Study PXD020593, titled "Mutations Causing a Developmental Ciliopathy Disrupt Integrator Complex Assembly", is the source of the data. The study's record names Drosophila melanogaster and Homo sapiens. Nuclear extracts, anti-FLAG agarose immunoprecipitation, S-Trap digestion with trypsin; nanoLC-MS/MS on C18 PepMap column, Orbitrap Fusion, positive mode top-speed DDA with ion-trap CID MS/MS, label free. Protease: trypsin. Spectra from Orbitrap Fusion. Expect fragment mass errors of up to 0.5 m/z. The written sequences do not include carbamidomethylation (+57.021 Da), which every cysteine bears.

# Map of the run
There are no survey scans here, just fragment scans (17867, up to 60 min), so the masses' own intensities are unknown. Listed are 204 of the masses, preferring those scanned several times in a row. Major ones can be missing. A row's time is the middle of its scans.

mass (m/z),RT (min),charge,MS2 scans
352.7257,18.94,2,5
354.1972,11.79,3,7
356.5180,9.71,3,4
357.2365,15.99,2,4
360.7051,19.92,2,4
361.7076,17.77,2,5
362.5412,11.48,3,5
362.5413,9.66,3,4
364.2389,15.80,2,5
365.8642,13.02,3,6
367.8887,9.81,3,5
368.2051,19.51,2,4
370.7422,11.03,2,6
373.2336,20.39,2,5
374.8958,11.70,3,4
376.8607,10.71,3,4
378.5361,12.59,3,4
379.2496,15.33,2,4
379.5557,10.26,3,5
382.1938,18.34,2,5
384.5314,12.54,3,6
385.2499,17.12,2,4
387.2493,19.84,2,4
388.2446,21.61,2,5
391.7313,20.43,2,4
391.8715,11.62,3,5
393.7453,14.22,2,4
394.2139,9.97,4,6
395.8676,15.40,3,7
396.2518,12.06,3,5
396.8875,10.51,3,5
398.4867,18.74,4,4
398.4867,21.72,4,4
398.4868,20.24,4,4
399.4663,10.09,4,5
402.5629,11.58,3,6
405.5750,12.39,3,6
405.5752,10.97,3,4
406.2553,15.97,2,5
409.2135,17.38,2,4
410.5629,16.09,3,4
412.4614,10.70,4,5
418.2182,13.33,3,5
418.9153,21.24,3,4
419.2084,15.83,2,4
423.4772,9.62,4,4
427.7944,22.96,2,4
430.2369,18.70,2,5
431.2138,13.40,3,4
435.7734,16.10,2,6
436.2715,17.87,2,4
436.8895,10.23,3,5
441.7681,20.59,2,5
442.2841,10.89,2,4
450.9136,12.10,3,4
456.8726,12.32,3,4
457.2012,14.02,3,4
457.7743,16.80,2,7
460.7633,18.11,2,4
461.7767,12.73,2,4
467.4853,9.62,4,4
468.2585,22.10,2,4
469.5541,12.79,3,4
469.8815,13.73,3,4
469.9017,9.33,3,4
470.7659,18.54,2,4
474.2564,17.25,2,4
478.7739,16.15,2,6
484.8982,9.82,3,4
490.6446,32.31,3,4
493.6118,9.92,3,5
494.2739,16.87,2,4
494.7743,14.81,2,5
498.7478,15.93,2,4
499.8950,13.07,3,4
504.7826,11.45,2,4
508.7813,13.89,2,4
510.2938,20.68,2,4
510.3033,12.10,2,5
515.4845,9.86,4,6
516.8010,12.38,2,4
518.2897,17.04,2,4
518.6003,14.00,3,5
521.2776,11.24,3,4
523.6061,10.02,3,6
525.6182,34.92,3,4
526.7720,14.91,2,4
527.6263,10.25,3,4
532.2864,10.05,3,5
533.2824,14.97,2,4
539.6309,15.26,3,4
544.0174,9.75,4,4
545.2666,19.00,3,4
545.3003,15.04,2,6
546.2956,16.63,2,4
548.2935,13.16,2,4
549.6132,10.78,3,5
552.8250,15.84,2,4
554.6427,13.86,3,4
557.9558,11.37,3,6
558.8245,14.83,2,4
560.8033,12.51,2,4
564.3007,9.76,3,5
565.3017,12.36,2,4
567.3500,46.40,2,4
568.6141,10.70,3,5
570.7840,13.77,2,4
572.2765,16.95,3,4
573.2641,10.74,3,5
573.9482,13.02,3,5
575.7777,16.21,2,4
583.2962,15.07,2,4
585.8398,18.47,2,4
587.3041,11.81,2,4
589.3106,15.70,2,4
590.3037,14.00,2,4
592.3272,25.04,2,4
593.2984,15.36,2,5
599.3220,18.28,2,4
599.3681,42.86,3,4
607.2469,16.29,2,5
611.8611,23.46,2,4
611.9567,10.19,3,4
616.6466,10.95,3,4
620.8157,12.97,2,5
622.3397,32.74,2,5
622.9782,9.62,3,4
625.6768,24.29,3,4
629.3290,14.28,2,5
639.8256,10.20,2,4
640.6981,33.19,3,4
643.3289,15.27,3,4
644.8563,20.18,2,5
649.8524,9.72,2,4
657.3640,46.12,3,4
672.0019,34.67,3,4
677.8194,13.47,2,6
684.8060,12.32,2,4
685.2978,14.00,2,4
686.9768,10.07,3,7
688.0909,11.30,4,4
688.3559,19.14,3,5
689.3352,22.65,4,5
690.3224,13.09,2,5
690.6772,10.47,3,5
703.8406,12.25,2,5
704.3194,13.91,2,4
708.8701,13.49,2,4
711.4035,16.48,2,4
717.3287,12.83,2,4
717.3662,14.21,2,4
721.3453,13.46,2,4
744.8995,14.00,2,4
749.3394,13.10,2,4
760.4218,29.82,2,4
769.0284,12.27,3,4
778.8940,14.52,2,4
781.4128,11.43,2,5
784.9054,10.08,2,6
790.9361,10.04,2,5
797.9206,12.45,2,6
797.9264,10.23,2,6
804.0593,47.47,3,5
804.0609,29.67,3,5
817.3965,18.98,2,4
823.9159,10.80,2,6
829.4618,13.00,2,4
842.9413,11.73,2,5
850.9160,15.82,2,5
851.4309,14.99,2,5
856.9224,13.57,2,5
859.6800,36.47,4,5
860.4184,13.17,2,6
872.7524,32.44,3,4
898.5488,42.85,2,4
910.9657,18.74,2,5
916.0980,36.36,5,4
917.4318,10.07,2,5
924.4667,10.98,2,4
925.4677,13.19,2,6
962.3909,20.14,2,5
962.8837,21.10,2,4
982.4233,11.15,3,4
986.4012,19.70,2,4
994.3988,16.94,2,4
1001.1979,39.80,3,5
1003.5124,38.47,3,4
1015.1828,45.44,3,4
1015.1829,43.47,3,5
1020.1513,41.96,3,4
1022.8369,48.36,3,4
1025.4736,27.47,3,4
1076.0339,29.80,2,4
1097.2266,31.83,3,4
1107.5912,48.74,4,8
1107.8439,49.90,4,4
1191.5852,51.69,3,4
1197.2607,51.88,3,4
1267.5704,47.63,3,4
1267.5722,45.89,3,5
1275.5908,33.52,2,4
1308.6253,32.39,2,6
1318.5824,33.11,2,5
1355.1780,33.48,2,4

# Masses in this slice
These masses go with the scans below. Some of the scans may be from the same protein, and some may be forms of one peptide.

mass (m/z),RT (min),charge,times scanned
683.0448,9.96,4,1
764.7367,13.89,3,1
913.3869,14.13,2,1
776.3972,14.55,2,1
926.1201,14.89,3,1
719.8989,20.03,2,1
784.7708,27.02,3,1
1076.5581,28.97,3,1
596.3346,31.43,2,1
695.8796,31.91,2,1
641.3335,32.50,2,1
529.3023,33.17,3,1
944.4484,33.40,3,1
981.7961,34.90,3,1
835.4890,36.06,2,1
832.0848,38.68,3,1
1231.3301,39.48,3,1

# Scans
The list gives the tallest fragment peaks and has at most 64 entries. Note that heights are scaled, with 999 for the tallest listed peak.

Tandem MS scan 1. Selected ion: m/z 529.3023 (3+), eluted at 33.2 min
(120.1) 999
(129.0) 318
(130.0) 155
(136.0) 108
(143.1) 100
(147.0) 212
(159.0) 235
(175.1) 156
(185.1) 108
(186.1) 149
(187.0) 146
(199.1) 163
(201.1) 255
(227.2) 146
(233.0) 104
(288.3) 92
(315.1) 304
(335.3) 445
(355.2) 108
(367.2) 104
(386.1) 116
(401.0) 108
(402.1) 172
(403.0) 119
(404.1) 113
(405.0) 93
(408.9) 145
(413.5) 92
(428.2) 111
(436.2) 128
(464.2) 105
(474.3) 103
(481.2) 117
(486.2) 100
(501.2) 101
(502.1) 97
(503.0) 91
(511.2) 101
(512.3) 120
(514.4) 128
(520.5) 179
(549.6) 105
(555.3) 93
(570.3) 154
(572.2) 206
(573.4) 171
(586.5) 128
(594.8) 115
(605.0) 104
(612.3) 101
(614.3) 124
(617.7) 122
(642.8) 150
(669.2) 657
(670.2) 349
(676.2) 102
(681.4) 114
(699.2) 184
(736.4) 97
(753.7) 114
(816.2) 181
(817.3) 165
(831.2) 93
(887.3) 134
Top hit: NAISSLLAFPGLSPAK
Assignment confidence: 0.99
Other contenders: n/a
Protein: Toutatis, isoform E (tou, A8DYA3)
Explained peaks: 120.1 (F immonium); 669.2 (y7); 335.3 (y7^2+); 670.2 (y7 isotope); 129.0 (y1-H2O); 315.1 (y3); 147.0 (y1); 572.2 (y6); 699.2 (b7); 816.2 (y8); 402.1 (y4); 408.9 (y8^2+); 887.3 (y9); 386.1 (b4); 736.4 (y15^2+)

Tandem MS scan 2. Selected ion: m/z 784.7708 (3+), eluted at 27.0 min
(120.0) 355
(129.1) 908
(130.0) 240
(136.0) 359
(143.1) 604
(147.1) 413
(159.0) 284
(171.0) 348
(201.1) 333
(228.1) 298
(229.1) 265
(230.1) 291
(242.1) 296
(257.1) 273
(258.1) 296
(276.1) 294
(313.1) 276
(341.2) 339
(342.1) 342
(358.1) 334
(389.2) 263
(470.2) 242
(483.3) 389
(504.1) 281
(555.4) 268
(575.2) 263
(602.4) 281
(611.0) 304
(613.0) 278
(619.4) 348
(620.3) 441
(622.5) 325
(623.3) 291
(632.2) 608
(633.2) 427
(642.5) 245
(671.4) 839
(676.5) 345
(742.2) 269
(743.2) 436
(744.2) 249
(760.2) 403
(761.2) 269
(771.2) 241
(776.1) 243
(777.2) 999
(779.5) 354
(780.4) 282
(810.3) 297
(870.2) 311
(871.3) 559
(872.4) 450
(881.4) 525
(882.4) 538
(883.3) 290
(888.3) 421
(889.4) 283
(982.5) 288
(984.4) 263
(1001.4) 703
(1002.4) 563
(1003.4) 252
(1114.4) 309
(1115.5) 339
Top hit: AVGLKPMLATQQLLQQGADIEK
Assignment confidence: 0.99
Other contenders: n/a
Protein: Toutatis, isoform E (tou, A8DYA3)
Explained peaks: 671.4 (y18^3+); 1001.4 (y9); 632.2 (y6); 1002.4 (y9 isotope); 881.4 (b9); 620.3 (b12^2+); 888.3 (y8); 147.1 (y1); 760.2 (y7); 171.0 (b2); 676.5 (b13^2+); 341.2 (b4); 1114.4 (y10); 228.1 (b3); 810.3 (b8); 258.1 (y2-H2O); 276.1 (y2); 982.5 (b10); 504.1 (y4); 313.1 (a4); 742.2 (y7-H2O); 389.2 (y3); 575.2 (y5); 984.4 (y9-NH3)

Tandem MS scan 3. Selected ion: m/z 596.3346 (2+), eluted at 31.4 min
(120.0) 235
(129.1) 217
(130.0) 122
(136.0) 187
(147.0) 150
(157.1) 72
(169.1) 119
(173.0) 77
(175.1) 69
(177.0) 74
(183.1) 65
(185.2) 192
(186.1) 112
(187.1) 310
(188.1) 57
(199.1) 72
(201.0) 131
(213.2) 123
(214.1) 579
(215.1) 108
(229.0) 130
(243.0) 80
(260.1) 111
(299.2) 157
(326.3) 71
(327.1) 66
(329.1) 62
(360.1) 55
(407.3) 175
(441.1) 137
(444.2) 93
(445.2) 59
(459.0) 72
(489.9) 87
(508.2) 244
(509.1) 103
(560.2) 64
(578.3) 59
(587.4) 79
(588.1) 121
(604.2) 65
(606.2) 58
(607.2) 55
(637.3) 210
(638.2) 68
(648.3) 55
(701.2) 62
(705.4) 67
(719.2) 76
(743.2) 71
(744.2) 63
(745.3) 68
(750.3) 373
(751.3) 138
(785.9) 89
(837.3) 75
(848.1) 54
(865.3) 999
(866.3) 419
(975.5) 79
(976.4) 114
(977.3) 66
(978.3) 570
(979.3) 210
Top hit: GGVIDLETFLK
Assignment confidence: 0.99
Other contenders: n/a
Protein: Tumor suppressor protein 101 (TSG101, Q9VVA7)
Explained peaks: 865.3 (y7); 214.1 (b3); 978.3 (y8); 866.3 (y7 isotope); 750.3 (y6); 508.2 (y4); 120.0 (F immonium); 129.1 (y1-H2O); 637.3 (y5); 979.3 (y8 isotope); 407.3 (y3); 299.2 (a4); 147.0 (y1); 751.3 (y6 isotope); 260.1 (y2); 509.1 (y4 isotope); 489.9 (y8^2+); 243.0 (y2-NH3); 587.4 (prec-H2O^2+); 638.2 (y5 isotope); 327.1 (b4)

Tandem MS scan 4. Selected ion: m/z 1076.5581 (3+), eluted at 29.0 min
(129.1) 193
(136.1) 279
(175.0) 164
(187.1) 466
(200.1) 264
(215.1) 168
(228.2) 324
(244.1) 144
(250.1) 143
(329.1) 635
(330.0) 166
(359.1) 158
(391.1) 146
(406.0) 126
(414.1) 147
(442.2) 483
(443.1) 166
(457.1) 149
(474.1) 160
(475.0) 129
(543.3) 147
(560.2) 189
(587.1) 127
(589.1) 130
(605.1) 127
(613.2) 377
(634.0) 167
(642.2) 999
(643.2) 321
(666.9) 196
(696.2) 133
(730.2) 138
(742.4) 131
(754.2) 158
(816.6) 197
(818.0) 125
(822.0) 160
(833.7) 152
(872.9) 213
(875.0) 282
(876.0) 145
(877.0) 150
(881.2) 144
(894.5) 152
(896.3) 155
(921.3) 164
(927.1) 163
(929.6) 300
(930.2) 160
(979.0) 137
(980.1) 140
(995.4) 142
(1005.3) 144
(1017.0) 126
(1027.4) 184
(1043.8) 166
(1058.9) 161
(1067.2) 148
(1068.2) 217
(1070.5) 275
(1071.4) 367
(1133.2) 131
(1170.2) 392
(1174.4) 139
Top hit: unassigned

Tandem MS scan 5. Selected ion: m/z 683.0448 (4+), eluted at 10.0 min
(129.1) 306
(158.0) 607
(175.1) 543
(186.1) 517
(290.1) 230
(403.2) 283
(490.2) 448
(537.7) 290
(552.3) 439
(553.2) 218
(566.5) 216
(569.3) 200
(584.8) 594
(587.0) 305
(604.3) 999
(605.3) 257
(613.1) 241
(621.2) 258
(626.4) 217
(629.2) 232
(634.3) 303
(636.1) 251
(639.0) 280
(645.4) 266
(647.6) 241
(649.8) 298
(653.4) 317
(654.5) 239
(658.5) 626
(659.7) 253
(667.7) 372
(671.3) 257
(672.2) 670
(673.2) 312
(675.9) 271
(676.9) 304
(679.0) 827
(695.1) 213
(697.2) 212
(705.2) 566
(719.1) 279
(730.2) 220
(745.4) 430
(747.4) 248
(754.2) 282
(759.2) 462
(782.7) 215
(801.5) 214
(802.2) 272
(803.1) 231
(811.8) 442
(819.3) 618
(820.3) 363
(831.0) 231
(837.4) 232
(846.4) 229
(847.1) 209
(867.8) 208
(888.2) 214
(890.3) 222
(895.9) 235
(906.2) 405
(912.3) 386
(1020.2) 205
Top hit: NASNQMHVHDTASNDSNSNTNSIDR
Assignment confidence: 0.99
Other contenders: n/a
Protein: E3 ubiquitin-protein ligase RING1 (Sce, Q9VB08)
Explained peaks: 604.3 (y5); 819.3 (y7); 158.0 (a2); 705.2 (y6); 175.1 (y1); 186.1 (b2); 490.2 (y4); 811.8 (b15^2+); 906.2 (y8); 912.3 (b17^2+); 820.3 (y7 isotope); 649.8 (y18^3+); 403.2 (y3); 754.2 (b14^2+); 802.2 (y7-NH3); 605.3 (y5 isotope); 747.4 (b21^3+ or y14^2+); 629.2 (b6-NH3); 290.1 (y2); 846.4 (b16-H2O^2+ or b24-H2O^3+); 888.2 (y8-H2O); 697.2 (b13^2+); 1020.2 (y9)

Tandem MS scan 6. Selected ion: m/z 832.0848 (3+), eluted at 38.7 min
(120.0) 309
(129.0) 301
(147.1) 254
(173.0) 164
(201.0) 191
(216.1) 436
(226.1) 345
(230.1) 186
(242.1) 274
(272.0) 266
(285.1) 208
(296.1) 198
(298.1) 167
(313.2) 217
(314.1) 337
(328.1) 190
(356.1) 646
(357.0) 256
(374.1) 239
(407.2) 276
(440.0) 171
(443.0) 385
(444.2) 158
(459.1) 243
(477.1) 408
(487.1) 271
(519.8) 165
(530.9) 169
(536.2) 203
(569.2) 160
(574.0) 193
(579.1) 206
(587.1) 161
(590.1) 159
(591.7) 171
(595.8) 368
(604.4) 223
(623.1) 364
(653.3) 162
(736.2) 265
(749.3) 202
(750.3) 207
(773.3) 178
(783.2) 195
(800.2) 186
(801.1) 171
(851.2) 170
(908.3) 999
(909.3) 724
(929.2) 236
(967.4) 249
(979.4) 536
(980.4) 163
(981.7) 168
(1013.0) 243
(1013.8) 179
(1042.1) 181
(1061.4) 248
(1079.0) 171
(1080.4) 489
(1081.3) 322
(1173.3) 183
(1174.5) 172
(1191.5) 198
Top hit: SQSALGPCQMLLQTAGDISEFIK
Assignment confidence: 0.99
Other contenders: n/a
Protein: Integrator complex subunit 4 (IntS4, Q9W3E1)
Explained peaks: 908.3 (y8); 909.3 (y8 isotope); 356.1 (b4-H2O); 979.4 (y9); 1080.4 (y10); 216.1 (b2); 595.8 (y11-H2O^2+); 623.1 (y5); 1081.3 (y10 isotope); 120.0 (F immonium); 129.0 (y1-H2O); 407.2 (y3); 242.1 (y2-H2O); 487.1 (b5); 736.2 (y6); 147.1 (y1); 1061.4 (y19^2+); 459.1 (a5); 374.1 (b4); 929.2 (b9); 285.1 (b3-H2O); 536.2 (y4); 749.3 (b14-H2O^2+); 783.2 (b8-H2O or y14^2+); 1173.3 (b11); 851.2 (y7); 980.4 (y9 isotope); 587.1 (b11^2+)

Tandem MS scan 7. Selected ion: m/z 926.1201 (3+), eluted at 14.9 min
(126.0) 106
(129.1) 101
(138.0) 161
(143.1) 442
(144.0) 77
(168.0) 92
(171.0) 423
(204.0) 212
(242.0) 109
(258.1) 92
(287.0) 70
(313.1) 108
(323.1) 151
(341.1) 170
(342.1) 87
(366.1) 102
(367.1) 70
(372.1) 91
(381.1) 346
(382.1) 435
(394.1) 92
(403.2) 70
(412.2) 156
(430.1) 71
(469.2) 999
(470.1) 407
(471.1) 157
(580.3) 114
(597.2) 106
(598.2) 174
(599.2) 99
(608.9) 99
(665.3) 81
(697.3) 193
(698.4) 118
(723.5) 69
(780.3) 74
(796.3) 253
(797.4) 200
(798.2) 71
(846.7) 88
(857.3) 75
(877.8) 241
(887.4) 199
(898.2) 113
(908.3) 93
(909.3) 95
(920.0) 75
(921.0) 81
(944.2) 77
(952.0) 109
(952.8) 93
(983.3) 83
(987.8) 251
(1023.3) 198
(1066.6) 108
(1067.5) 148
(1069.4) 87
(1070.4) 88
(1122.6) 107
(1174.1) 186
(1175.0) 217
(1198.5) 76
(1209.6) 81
Top hit: AVSTASQSAAEESGNTSESSVVVEPPKK
Assignment confidence: 0.99
Other contenders: n/a
Protein: Hat-trick, isoform D (htk, Q9VWP5)
Explained peaks: 469.2 (y4); 143.1 (a2); 171.0 (b2); 470.1 (y4 isotope); 796.3 (y7); 987.8 (y19^2+); 887.4 (y17^2+); 1023.3 (y20^2+); 697.3 (y6); 1174.1 (y23^2+); 598.2 (y5); 341.1 (b4-H2O); 138.0 (y2^2+); 412.2 (b5-H2O); 580.3 (y5-H2O); 952.0 (y18^2+); 1066.6 (y21^2+); 258.1 (b3); 372.1 (y3); 1069.4 (y10); 1209.6 (y24^2+); 1198.5 (y11); 920.0 (prec-H2O^3+); 857.3 (b10-NH3); 430.1 (b5)

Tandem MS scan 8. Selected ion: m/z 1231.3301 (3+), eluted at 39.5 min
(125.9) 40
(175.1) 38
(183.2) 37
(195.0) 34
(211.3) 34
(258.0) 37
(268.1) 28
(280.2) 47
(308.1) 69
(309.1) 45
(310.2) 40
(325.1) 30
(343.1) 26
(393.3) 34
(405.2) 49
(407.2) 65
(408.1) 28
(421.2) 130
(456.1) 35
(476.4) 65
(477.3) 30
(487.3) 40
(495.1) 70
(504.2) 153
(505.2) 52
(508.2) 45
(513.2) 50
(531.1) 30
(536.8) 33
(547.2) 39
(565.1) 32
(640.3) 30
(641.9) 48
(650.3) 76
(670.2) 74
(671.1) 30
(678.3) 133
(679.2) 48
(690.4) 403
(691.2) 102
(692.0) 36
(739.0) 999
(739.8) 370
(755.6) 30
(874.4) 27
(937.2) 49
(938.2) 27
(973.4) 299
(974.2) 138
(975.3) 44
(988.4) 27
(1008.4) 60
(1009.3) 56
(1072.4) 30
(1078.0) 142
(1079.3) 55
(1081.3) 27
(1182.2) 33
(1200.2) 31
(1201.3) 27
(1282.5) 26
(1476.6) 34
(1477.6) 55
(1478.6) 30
Top hit: STPSSAPPTCTLPVAAPPILSGLPPPLVPQTPFIDR
Assignment confidence: 0.90
Other contenders: n/a
Protein: Uncharacterized protein, isoform B (Dmel\CG10600, B7YZX6)
Explained peaks: 739.0 (y13^2+); 690.4 (y12^2+); 973.4 (y8); 1078.0 (y20^2+); 974.2 (y8 isotope); 513.2 (b6-H2O); 641.9 (y11^2+); 487.3 (y8^2+); 175.1 (y1); 536.8 (y9^2+); 531.1 (b6); 268.1 (b3-H2O)

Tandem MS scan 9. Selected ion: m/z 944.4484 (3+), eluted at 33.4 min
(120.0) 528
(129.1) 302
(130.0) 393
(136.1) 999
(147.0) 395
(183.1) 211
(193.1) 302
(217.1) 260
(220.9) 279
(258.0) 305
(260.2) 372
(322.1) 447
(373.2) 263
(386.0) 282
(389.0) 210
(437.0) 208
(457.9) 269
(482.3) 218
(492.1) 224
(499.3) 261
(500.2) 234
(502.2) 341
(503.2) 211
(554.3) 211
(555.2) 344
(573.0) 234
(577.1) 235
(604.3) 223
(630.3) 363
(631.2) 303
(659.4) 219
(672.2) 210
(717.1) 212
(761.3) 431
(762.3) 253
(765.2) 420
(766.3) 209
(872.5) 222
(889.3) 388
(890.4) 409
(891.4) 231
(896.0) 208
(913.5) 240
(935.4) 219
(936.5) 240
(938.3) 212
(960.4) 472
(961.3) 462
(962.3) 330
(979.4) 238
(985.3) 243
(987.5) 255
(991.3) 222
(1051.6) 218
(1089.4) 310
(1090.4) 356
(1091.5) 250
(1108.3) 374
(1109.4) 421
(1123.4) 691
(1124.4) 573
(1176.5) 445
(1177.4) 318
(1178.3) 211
Top hit: VSEEQSFTAEVVGYESEAQMQELLK
Assignment confidence: 0.99
Other contenders: n/a
Protein: THO complex subunit 5 (thoc5, Q9W1F4)
Explained peaks: 136.1 (Y immonium); 120.0 (F immonium); 960.4 (y8); 1176.5 (y10); 761.3 (y6); 147.0 (y1); 889.3 (y7); 1108.3 (b10); 260.2 (y2); 630.3 (y5); 1090.4 (b10-H2O); 555.2 (b5-H2O); 502.2 (y4); 1177.4 (y10 isotope); 1089.4 (y9); 129.1 (y1-H2O); 373.2 (y3); 762.3 (y6 isotope); 1091.5 (b10-H2O isotope); 936.5 (b17^2+); 979.4 (b9); 573.0 (b5); 604.3 (b11^2+); 938.3 (prec-H2O^3+)

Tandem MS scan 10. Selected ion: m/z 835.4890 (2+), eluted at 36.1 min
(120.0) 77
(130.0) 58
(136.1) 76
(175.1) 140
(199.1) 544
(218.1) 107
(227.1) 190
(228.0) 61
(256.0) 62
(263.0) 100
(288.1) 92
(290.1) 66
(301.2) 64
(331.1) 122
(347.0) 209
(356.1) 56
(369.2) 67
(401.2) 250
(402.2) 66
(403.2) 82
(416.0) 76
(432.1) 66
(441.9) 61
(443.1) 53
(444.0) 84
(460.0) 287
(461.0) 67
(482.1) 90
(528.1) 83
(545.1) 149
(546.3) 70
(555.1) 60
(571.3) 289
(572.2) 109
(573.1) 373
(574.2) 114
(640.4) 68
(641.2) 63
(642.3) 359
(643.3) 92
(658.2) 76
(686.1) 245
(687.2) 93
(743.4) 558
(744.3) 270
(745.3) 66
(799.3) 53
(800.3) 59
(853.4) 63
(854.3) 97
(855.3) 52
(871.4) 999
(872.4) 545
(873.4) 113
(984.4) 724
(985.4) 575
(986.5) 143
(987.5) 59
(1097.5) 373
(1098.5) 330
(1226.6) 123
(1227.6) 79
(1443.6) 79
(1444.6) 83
Top hit: ILGCELIQTAGILLR
Assignment confidence: 0.99
Other contenders: n/a
Protein: LD24704p (Dmel\CG16903, Q9W526)
Explained peaks: 871.4 (y8); 984.4 (y9); 985.4 (y9 isotope); 743.4 (y7); 872.4 (y8 isotope); 199.1 (a2); 1097.5 (y10); 573.1 (b5); 642.3 (y6); 1098.5 (y10 isotope); 571.3 (y5); 744.3 (y7 isotope); 401.2 (y3); 686.1 (b6); 227.1 (b2); 545.1 (a5); 175.1 (y1); 1226.6 (y11); 574.2 (b5 isotope); 572.2 (y5 isotope); 854.3 (y8-NH3); 687.2 (b6 isotope); 288.1 (y2); 643.3 (y6 isotope); 444.0 (b4); 1444.6 (y13 isotope); 1227.6 (y11 isotope); 1443.6 (y13); 658.2 (a6); 416.0 (a4); 402.2 (y3 isotope); 853.4 (y8-H2O); 256.0 (a3); 555.1 (b5-H2O); 799.3 (b7); 855.3 (y8-NH3 isotope)

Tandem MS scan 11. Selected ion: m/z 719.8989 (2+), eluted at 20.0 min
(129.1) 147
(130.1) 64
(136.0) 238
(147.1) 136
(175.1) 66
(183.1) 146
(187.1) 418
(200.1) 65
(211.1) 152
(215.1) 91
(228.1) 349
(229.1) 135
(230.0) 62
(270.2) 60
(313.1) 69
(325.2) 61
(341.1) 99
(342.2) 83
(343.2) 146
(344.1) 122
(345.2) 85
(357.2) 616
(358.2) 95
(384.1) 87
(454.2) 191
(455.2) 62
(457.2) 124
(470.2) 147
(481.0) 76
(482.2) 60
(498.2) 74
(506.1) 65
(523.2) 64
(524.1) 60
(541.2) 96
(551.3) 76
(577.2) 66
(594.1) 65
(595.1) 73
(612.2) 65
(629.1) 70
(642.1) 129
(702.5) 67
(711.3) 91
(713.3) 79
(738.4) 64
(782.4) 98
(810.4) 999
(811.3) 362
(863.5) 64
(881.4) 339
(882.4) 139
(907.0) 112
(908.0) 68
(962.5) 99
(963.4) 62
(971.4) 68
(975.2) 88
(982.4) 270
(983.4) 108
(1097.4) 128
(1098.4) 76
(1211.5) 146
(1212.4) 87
Top hit: LNNDTAPATALPLK
Assignment confidence: 0.99
Other contenders: n/a
Protein: Uncharacterized protein, isoform B (Dmel\CG10600, B7YZX6)
Explained peaks: 810.4 (y8); 357.2 (y3); 811.3 (y8 isotope); 228.1 (b2); 881.4 (y9); 982.4 (y10); 211.1 (b2-NH3); 129.1 (y1-H2O); 470.2 (y4); 1211.5 (y12); 882.4 (y9 isotope); 147.1 (y1); 642.1 (y6); 1097.4 (y11); 457.2 (b4); 983.4 (y10 isotope); 541.2 (y5); 358.2 (y3 isotope); 1212.4 (y12 isotope); 713.3 (y7); 1098.4 (y11 isotope); 629.1 (b6); 612.2 (b6-NH3); 200.1 (a2); 523.2 (y5-H2O); 863.5 (y9-H2O); 325.2 (b3-NH3)

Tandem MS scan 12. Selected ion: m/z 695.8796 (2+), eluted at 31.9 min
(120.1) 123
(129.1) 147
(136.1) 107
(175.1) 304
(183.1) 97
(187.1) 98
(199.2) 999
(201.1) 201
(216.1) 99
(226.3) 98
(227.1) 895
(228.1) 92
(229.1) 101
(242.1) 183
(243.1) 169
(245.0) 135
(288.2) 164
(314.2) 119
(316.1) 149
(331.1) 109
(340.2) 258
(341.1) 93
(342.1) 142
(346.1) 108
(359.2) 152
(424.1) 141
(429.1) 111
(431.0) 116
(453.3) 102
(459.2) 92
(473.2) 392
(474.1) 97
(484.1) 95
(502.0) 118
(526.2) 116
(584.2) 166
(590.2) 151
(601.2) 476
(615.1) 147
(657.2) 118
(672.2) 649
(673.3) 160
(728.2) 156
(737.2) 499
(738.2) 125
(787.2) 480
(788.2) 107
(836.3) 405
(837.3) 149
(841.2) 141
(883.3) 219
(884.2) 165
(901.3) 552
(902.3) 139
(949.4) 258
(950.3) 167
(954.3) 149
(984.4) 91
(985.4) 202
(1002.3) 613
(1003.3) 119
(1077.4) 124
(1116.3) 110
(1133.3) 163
Top hit: EALQLVFMLGNR
Assignment confidence: 0.90
Other contenders: n/a
Protein: Integrator complex subunit 4 (IntS4, Q9W3E1)
Explained peaks: 737.2 (y6); 836.3 (y7); 175.1 (y1); 949.4 (y8); 201.1 (b2); 950.3 (y8 isotope); 590.2 (y5); 837.3 (y7 isotope); 424.1 (b4-H2O); 738.2 (y6 isotope); 1077.4 (y9); 120.1 (F immonium); 314.2 (b3); 346.1 (y3); 183.1 (b2-H2O); 459.2 (y4)

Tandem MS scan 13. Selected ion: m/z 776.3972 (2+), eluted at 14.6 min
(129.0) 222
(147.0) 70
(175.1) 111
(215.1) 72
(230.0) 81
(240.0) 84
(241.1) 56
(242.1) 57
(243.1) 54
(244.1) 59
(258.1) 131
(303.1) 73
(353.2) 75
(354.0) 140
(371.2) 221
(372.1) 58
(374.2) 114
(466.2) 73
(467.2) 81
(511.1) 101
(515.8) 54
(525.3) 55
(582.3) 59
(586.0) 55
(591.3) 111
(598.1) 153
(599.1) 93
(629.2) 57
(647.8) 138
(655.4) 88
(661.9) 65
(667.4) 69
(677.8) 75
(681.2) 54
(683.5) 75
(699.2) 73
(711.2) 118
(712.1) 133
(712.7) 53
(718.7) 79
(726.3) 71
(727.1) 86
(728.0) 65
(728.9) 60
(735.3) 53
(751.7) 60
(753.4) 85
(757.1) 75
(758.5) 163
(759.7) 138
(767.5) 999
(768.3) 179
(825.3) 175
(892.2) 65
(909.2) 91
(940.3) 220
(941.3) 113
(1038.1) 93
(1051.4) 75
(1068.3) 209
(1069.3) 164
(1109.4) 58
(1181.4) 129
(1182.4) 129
Top hit: QELLQDNLSHAQR
Assignment confidence: 0.99
Other contenders: n/a
Protein: THO complex subunit 5 (thoc5, Q9W1F4)
Explained peaks: 767.5 (prec-H2O^2+); 371.2 (b3); 940.3 (y8); 1068.3 (y9); 825.3 (y7); 1069.3 (y9 isotope); 598.1 (y5); 354.0 (b3-NH3); 647.8 (y11^2+); 258.1 (b2); 1181.4 (y10); 711.2 (y6); 374.2 (y3); 941.3 (y8 isotope); 591.3 (y10^2+); 175.1 (y1); 511.1 (y4); 727.1 (b6); 240.0 (b2-H2O); 230.0 (a2); 467.2 (b4-NH3); 1051.4 (y9-NH3); 353.2 (b3-H2O); 466.2 (b4-H2O); 699.2 (a6); 303.1 (y2); 372.1 (b3 isotope)

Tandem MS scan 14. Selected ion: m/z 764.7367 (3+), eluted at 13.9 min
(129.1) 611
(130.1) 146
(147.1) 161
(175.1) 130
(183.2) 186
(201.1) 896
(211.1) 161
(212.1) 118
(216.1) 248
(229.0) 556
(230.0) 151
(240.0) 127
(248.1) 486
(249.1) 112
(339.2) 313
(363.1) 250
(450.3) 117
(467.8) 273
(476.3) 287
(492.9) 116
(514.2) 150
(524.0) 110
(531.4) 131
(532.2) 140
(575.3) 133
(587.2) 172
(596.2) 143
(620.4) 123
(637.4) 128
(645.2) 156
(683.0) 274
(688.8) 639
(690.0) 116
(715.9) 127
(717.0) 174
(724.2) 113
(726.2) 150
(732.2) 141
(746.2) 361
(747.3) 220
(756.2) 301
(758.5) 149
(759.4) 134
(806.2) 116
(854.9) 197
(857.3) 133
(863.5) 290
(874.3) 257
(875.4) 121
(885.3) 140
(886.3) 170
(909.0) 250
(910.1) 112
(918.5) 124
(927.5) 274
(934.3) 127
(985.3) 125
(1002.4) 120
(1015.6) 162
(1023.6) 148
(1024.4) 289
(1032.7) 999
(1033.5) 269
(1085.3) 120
Top hit: VEPLKPNQQQQQQGNVIDTK
Assignment confidence: 0.99
Other contenders: n/a
Protein: Coronin (pod1, D6W4T8)
Explained peaks: 1032.7 (y18^2+); 201.1 (a2); 688.8 (y18^3+); 129.1 (y1-H2O); 229.0 (b2); 248.1 (y2); 746.2 (y7); 863.5 (y15^2+); 476.3 (y4); 927.5 (y16^2+); 874.3 (y8); 363.1 (y3); 909.0 (b16^2+); 747.3 (y7 isotope); 147.1 (y1); 575.3 (y5); 857.3 (y8-NH3); 875.4 (y8 isotope); 1002.4 (y9)

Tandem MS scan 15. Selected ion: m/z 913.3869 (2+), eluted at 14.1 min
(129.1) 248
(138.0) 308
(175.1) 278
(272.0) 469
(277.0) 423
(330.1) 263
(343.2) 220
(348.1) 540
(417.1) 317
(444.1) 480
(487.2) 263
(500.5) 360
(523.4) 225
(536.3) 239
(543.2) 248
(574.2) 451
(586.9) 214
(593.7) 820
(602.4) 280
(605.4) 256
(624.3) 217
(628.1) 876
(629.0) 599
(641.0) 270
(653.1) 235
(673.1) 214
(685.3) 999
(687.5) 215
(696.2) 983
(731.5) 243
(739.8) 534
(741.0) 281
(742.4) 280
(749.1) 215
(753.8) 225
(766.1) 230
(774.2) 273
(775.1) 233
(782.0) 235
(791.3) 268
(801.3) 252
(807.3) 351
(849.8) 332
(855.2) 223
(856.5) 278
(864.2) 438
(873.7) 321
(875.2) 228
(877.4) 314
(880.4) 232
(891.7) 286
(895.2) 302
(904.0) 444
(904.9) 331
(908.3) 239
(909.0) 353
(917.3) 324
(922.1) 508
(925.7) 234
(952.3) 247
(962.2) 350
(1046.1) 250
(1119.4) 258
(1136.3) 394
Top hit: EFASPSASSSSCPSPGDR
Assignment confidence: 0.99
Other contenders: n/a
Protein: Protein hairless (H, Q02308)
Explained peaks: 696.2 (y14^2+); 628.1 (y6); 348.1 (b3); 739.8 (y15^2+); 444.1 (y4); 904.0 (prec-H2O^2+); 864.2 (b9); 277.0 (b2); 1136.3 (y11); 962.2 (y9); 417.1 (b4-H2O); 175.1 (y1); 330.1 (b3-H2O or y3-NH3); 875.2 (y8)

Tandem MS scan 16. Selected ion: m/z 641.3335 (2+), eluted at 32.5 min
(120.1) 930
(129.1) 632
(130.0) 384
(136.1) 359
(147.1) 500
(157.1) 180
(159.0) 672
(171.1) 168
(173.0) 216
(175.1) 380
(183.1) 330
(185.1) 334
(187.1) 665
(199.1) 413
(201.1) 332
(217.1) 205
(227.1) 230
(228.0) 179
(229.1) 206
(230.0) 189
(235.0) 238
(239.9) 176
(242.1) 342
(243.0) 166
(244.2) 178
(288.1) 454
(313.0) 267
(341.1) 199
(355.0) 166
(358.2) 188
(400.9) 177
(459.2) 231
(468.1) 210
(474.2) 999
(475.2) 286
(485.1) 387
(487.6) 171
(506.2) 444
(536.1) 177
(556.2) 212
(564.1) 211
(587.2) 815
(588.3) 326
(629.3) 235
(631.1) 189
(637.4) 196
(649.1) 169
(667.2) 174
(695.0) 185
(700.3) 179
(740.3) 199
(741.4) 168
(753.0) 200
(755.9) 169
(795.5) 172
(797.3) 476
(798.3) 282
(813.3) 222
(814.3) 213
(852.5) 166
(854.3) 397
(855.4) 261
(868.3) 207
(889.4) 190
Top hit: (-17.03)-QSNDGPILWIR
Assignment confidence: 0.99
Other contenders: n/a
Protein: Uncharacterized protein, isoform B (Dmel\CG10600, B7YZX6)
Explained peaks: 474.2 (y3); 587.2 (y4); 159.0 (W immonium); 797.3 (y6); 288.1 (y2); 199.1 (b2); 854.3 (y7); 485.1 (b5); 175.1 (y1); 588.3 (y4 isotope); 475.2 (y3 isotope); 798.3 (y6 isotope); 313.0 (b3); 855.4 (y7 isotope); 564.1 (b6-H2O); 468.1 (b5-NH3); 695.0 (b7); 157.1 (y1-H2O); 700.3 (y5); 171.1 (a2)

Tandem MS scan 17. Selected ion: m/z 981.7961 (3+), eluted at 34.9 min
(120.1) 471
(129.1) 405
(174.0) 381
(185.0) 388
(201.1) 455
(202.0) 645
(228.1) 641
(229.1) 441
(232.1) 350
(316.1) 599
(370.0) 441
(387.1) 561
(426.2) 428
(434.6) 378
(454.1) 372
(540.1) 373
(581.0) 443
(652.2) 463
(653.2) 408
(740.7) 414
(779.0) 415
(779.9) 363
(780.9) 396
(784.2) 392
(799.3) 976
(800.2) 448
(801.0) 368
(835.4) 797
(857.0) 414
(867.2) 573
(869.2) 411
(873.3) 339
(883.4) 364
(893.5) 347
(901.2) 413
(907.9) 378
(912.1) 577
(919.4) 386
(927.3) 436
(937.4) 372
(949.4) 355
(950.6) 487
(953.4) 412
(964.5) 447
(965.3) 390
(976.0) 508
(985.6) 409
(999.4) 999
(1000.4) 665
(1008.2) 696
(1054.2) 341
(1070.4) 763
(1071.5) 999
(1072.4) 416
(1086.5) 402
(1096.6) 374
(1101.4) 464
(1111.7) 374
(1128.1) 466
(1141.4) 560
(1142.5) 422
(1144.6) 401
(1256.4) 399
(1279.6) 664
Top hit: NSNAGGGGGAGGPHDPTGLLDAASLFAYWGR
Assignment confidence: 0.99
Other contenders: n/a
Protein: Toutatis, isoform E (tou, A8DYA3)
Explained peaks: 999.4 (y8); 799.3 (y6); 1070.4 (y9); 1000.4 (y8 isotope); 202.0 (b2); 387.1 (b4); 1141.4 (y10); 976.0 (prec-H2O^3+); 1101.4 (y21^2+); 652.2 (y5); 927.3 (y17^2+); 1142.5 (y10 isotope); 869.2 (y16^2+); 1256.4 (y11); 174.0 (a2); 540.1 (b7-H2O); 937.4 (b22^2+); 232.1 (y2)

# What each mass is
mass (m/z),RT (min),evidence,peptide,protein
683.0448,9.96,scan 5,NASNQMHVHDTASNDSNSNTNSIDR,Sce
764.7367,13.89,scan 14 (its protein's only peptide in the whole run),VEPLKPNQQQQQQGNVIDTK,pod1 (rests on one peptide)
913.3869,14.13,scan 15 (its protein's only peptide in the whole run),EFASPSASSSSCPSPGDR,H (rests on one peptide)
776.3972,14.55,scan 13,QELLQDNLSHAQR,thoc5
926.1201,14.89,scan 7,AVSTASQSAAEESGNTSESSVVVEPPKK,htk
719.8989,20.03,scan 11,LNNDTAPATALPLK,"Uncharacterized protein, isoform B (B7YZX6)"
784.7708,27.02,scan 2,AVGLKPMLATQQLLQQGADIEK,tou
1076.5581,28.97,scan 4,unlabelled,-
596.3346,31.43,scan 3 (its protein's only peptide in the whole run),GGVIDLETFLK,TSG101 (rests on one peptide)
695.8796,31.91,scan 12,EALQLVFMLGNR,IntS4
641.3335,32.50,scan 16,(-17.03)-QSNDGPILWIR,"Uncharacterized protein, isoform B (B7YZX6)"
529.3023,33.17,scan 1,NAISSLLAFPGLSPAK,tou
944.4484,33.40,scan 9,VSEEQSFTAEVVGYESEAQMQELLK,thoc5
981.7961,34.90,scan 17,NSNAGGGGGAGGPHDPTGLLDAASLFAYWGR,tou
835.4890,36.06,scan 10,ILGCELIQTAGILLR,LD24704p (Q9W526)
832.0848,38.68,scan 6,SQSALGPCQMLLQTAGDISEFIK,IntS4
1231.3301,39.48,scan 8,STPSSAPPTCTLPVAAPPILSGLPPPLVPQTPFIDR,"Uncharacterized protein, isoform B (B7YZX6)"

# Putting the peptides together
- Scans 1, 2 and 17: 3 peptides of Toutatis, isoform E (tou, A8DYA3). These scans cover residues 17-47, 576-591 and 890-911 of its 3131 residues.
- Scans 6 and 12: 2 peptides of Integrator complex subunit 4 (IntS4, Q9W3E1). These scans cover residues 308-319 and 792-814 of its 1022 residues.
- Scans 8, 11 and 16: 3 peptides of Uncharacterized protein, isoform B (Dmel\CG10600, B7YZX6). These scans cover residues 702-712 and 1083-1132 of its 1406 residues.
- Scans 9 and 13: 2 peptides of THO complex subunit 5 (thoc5, Q9W1F4). These scans cover residues 156-168 and 224-248 of its 616 residues.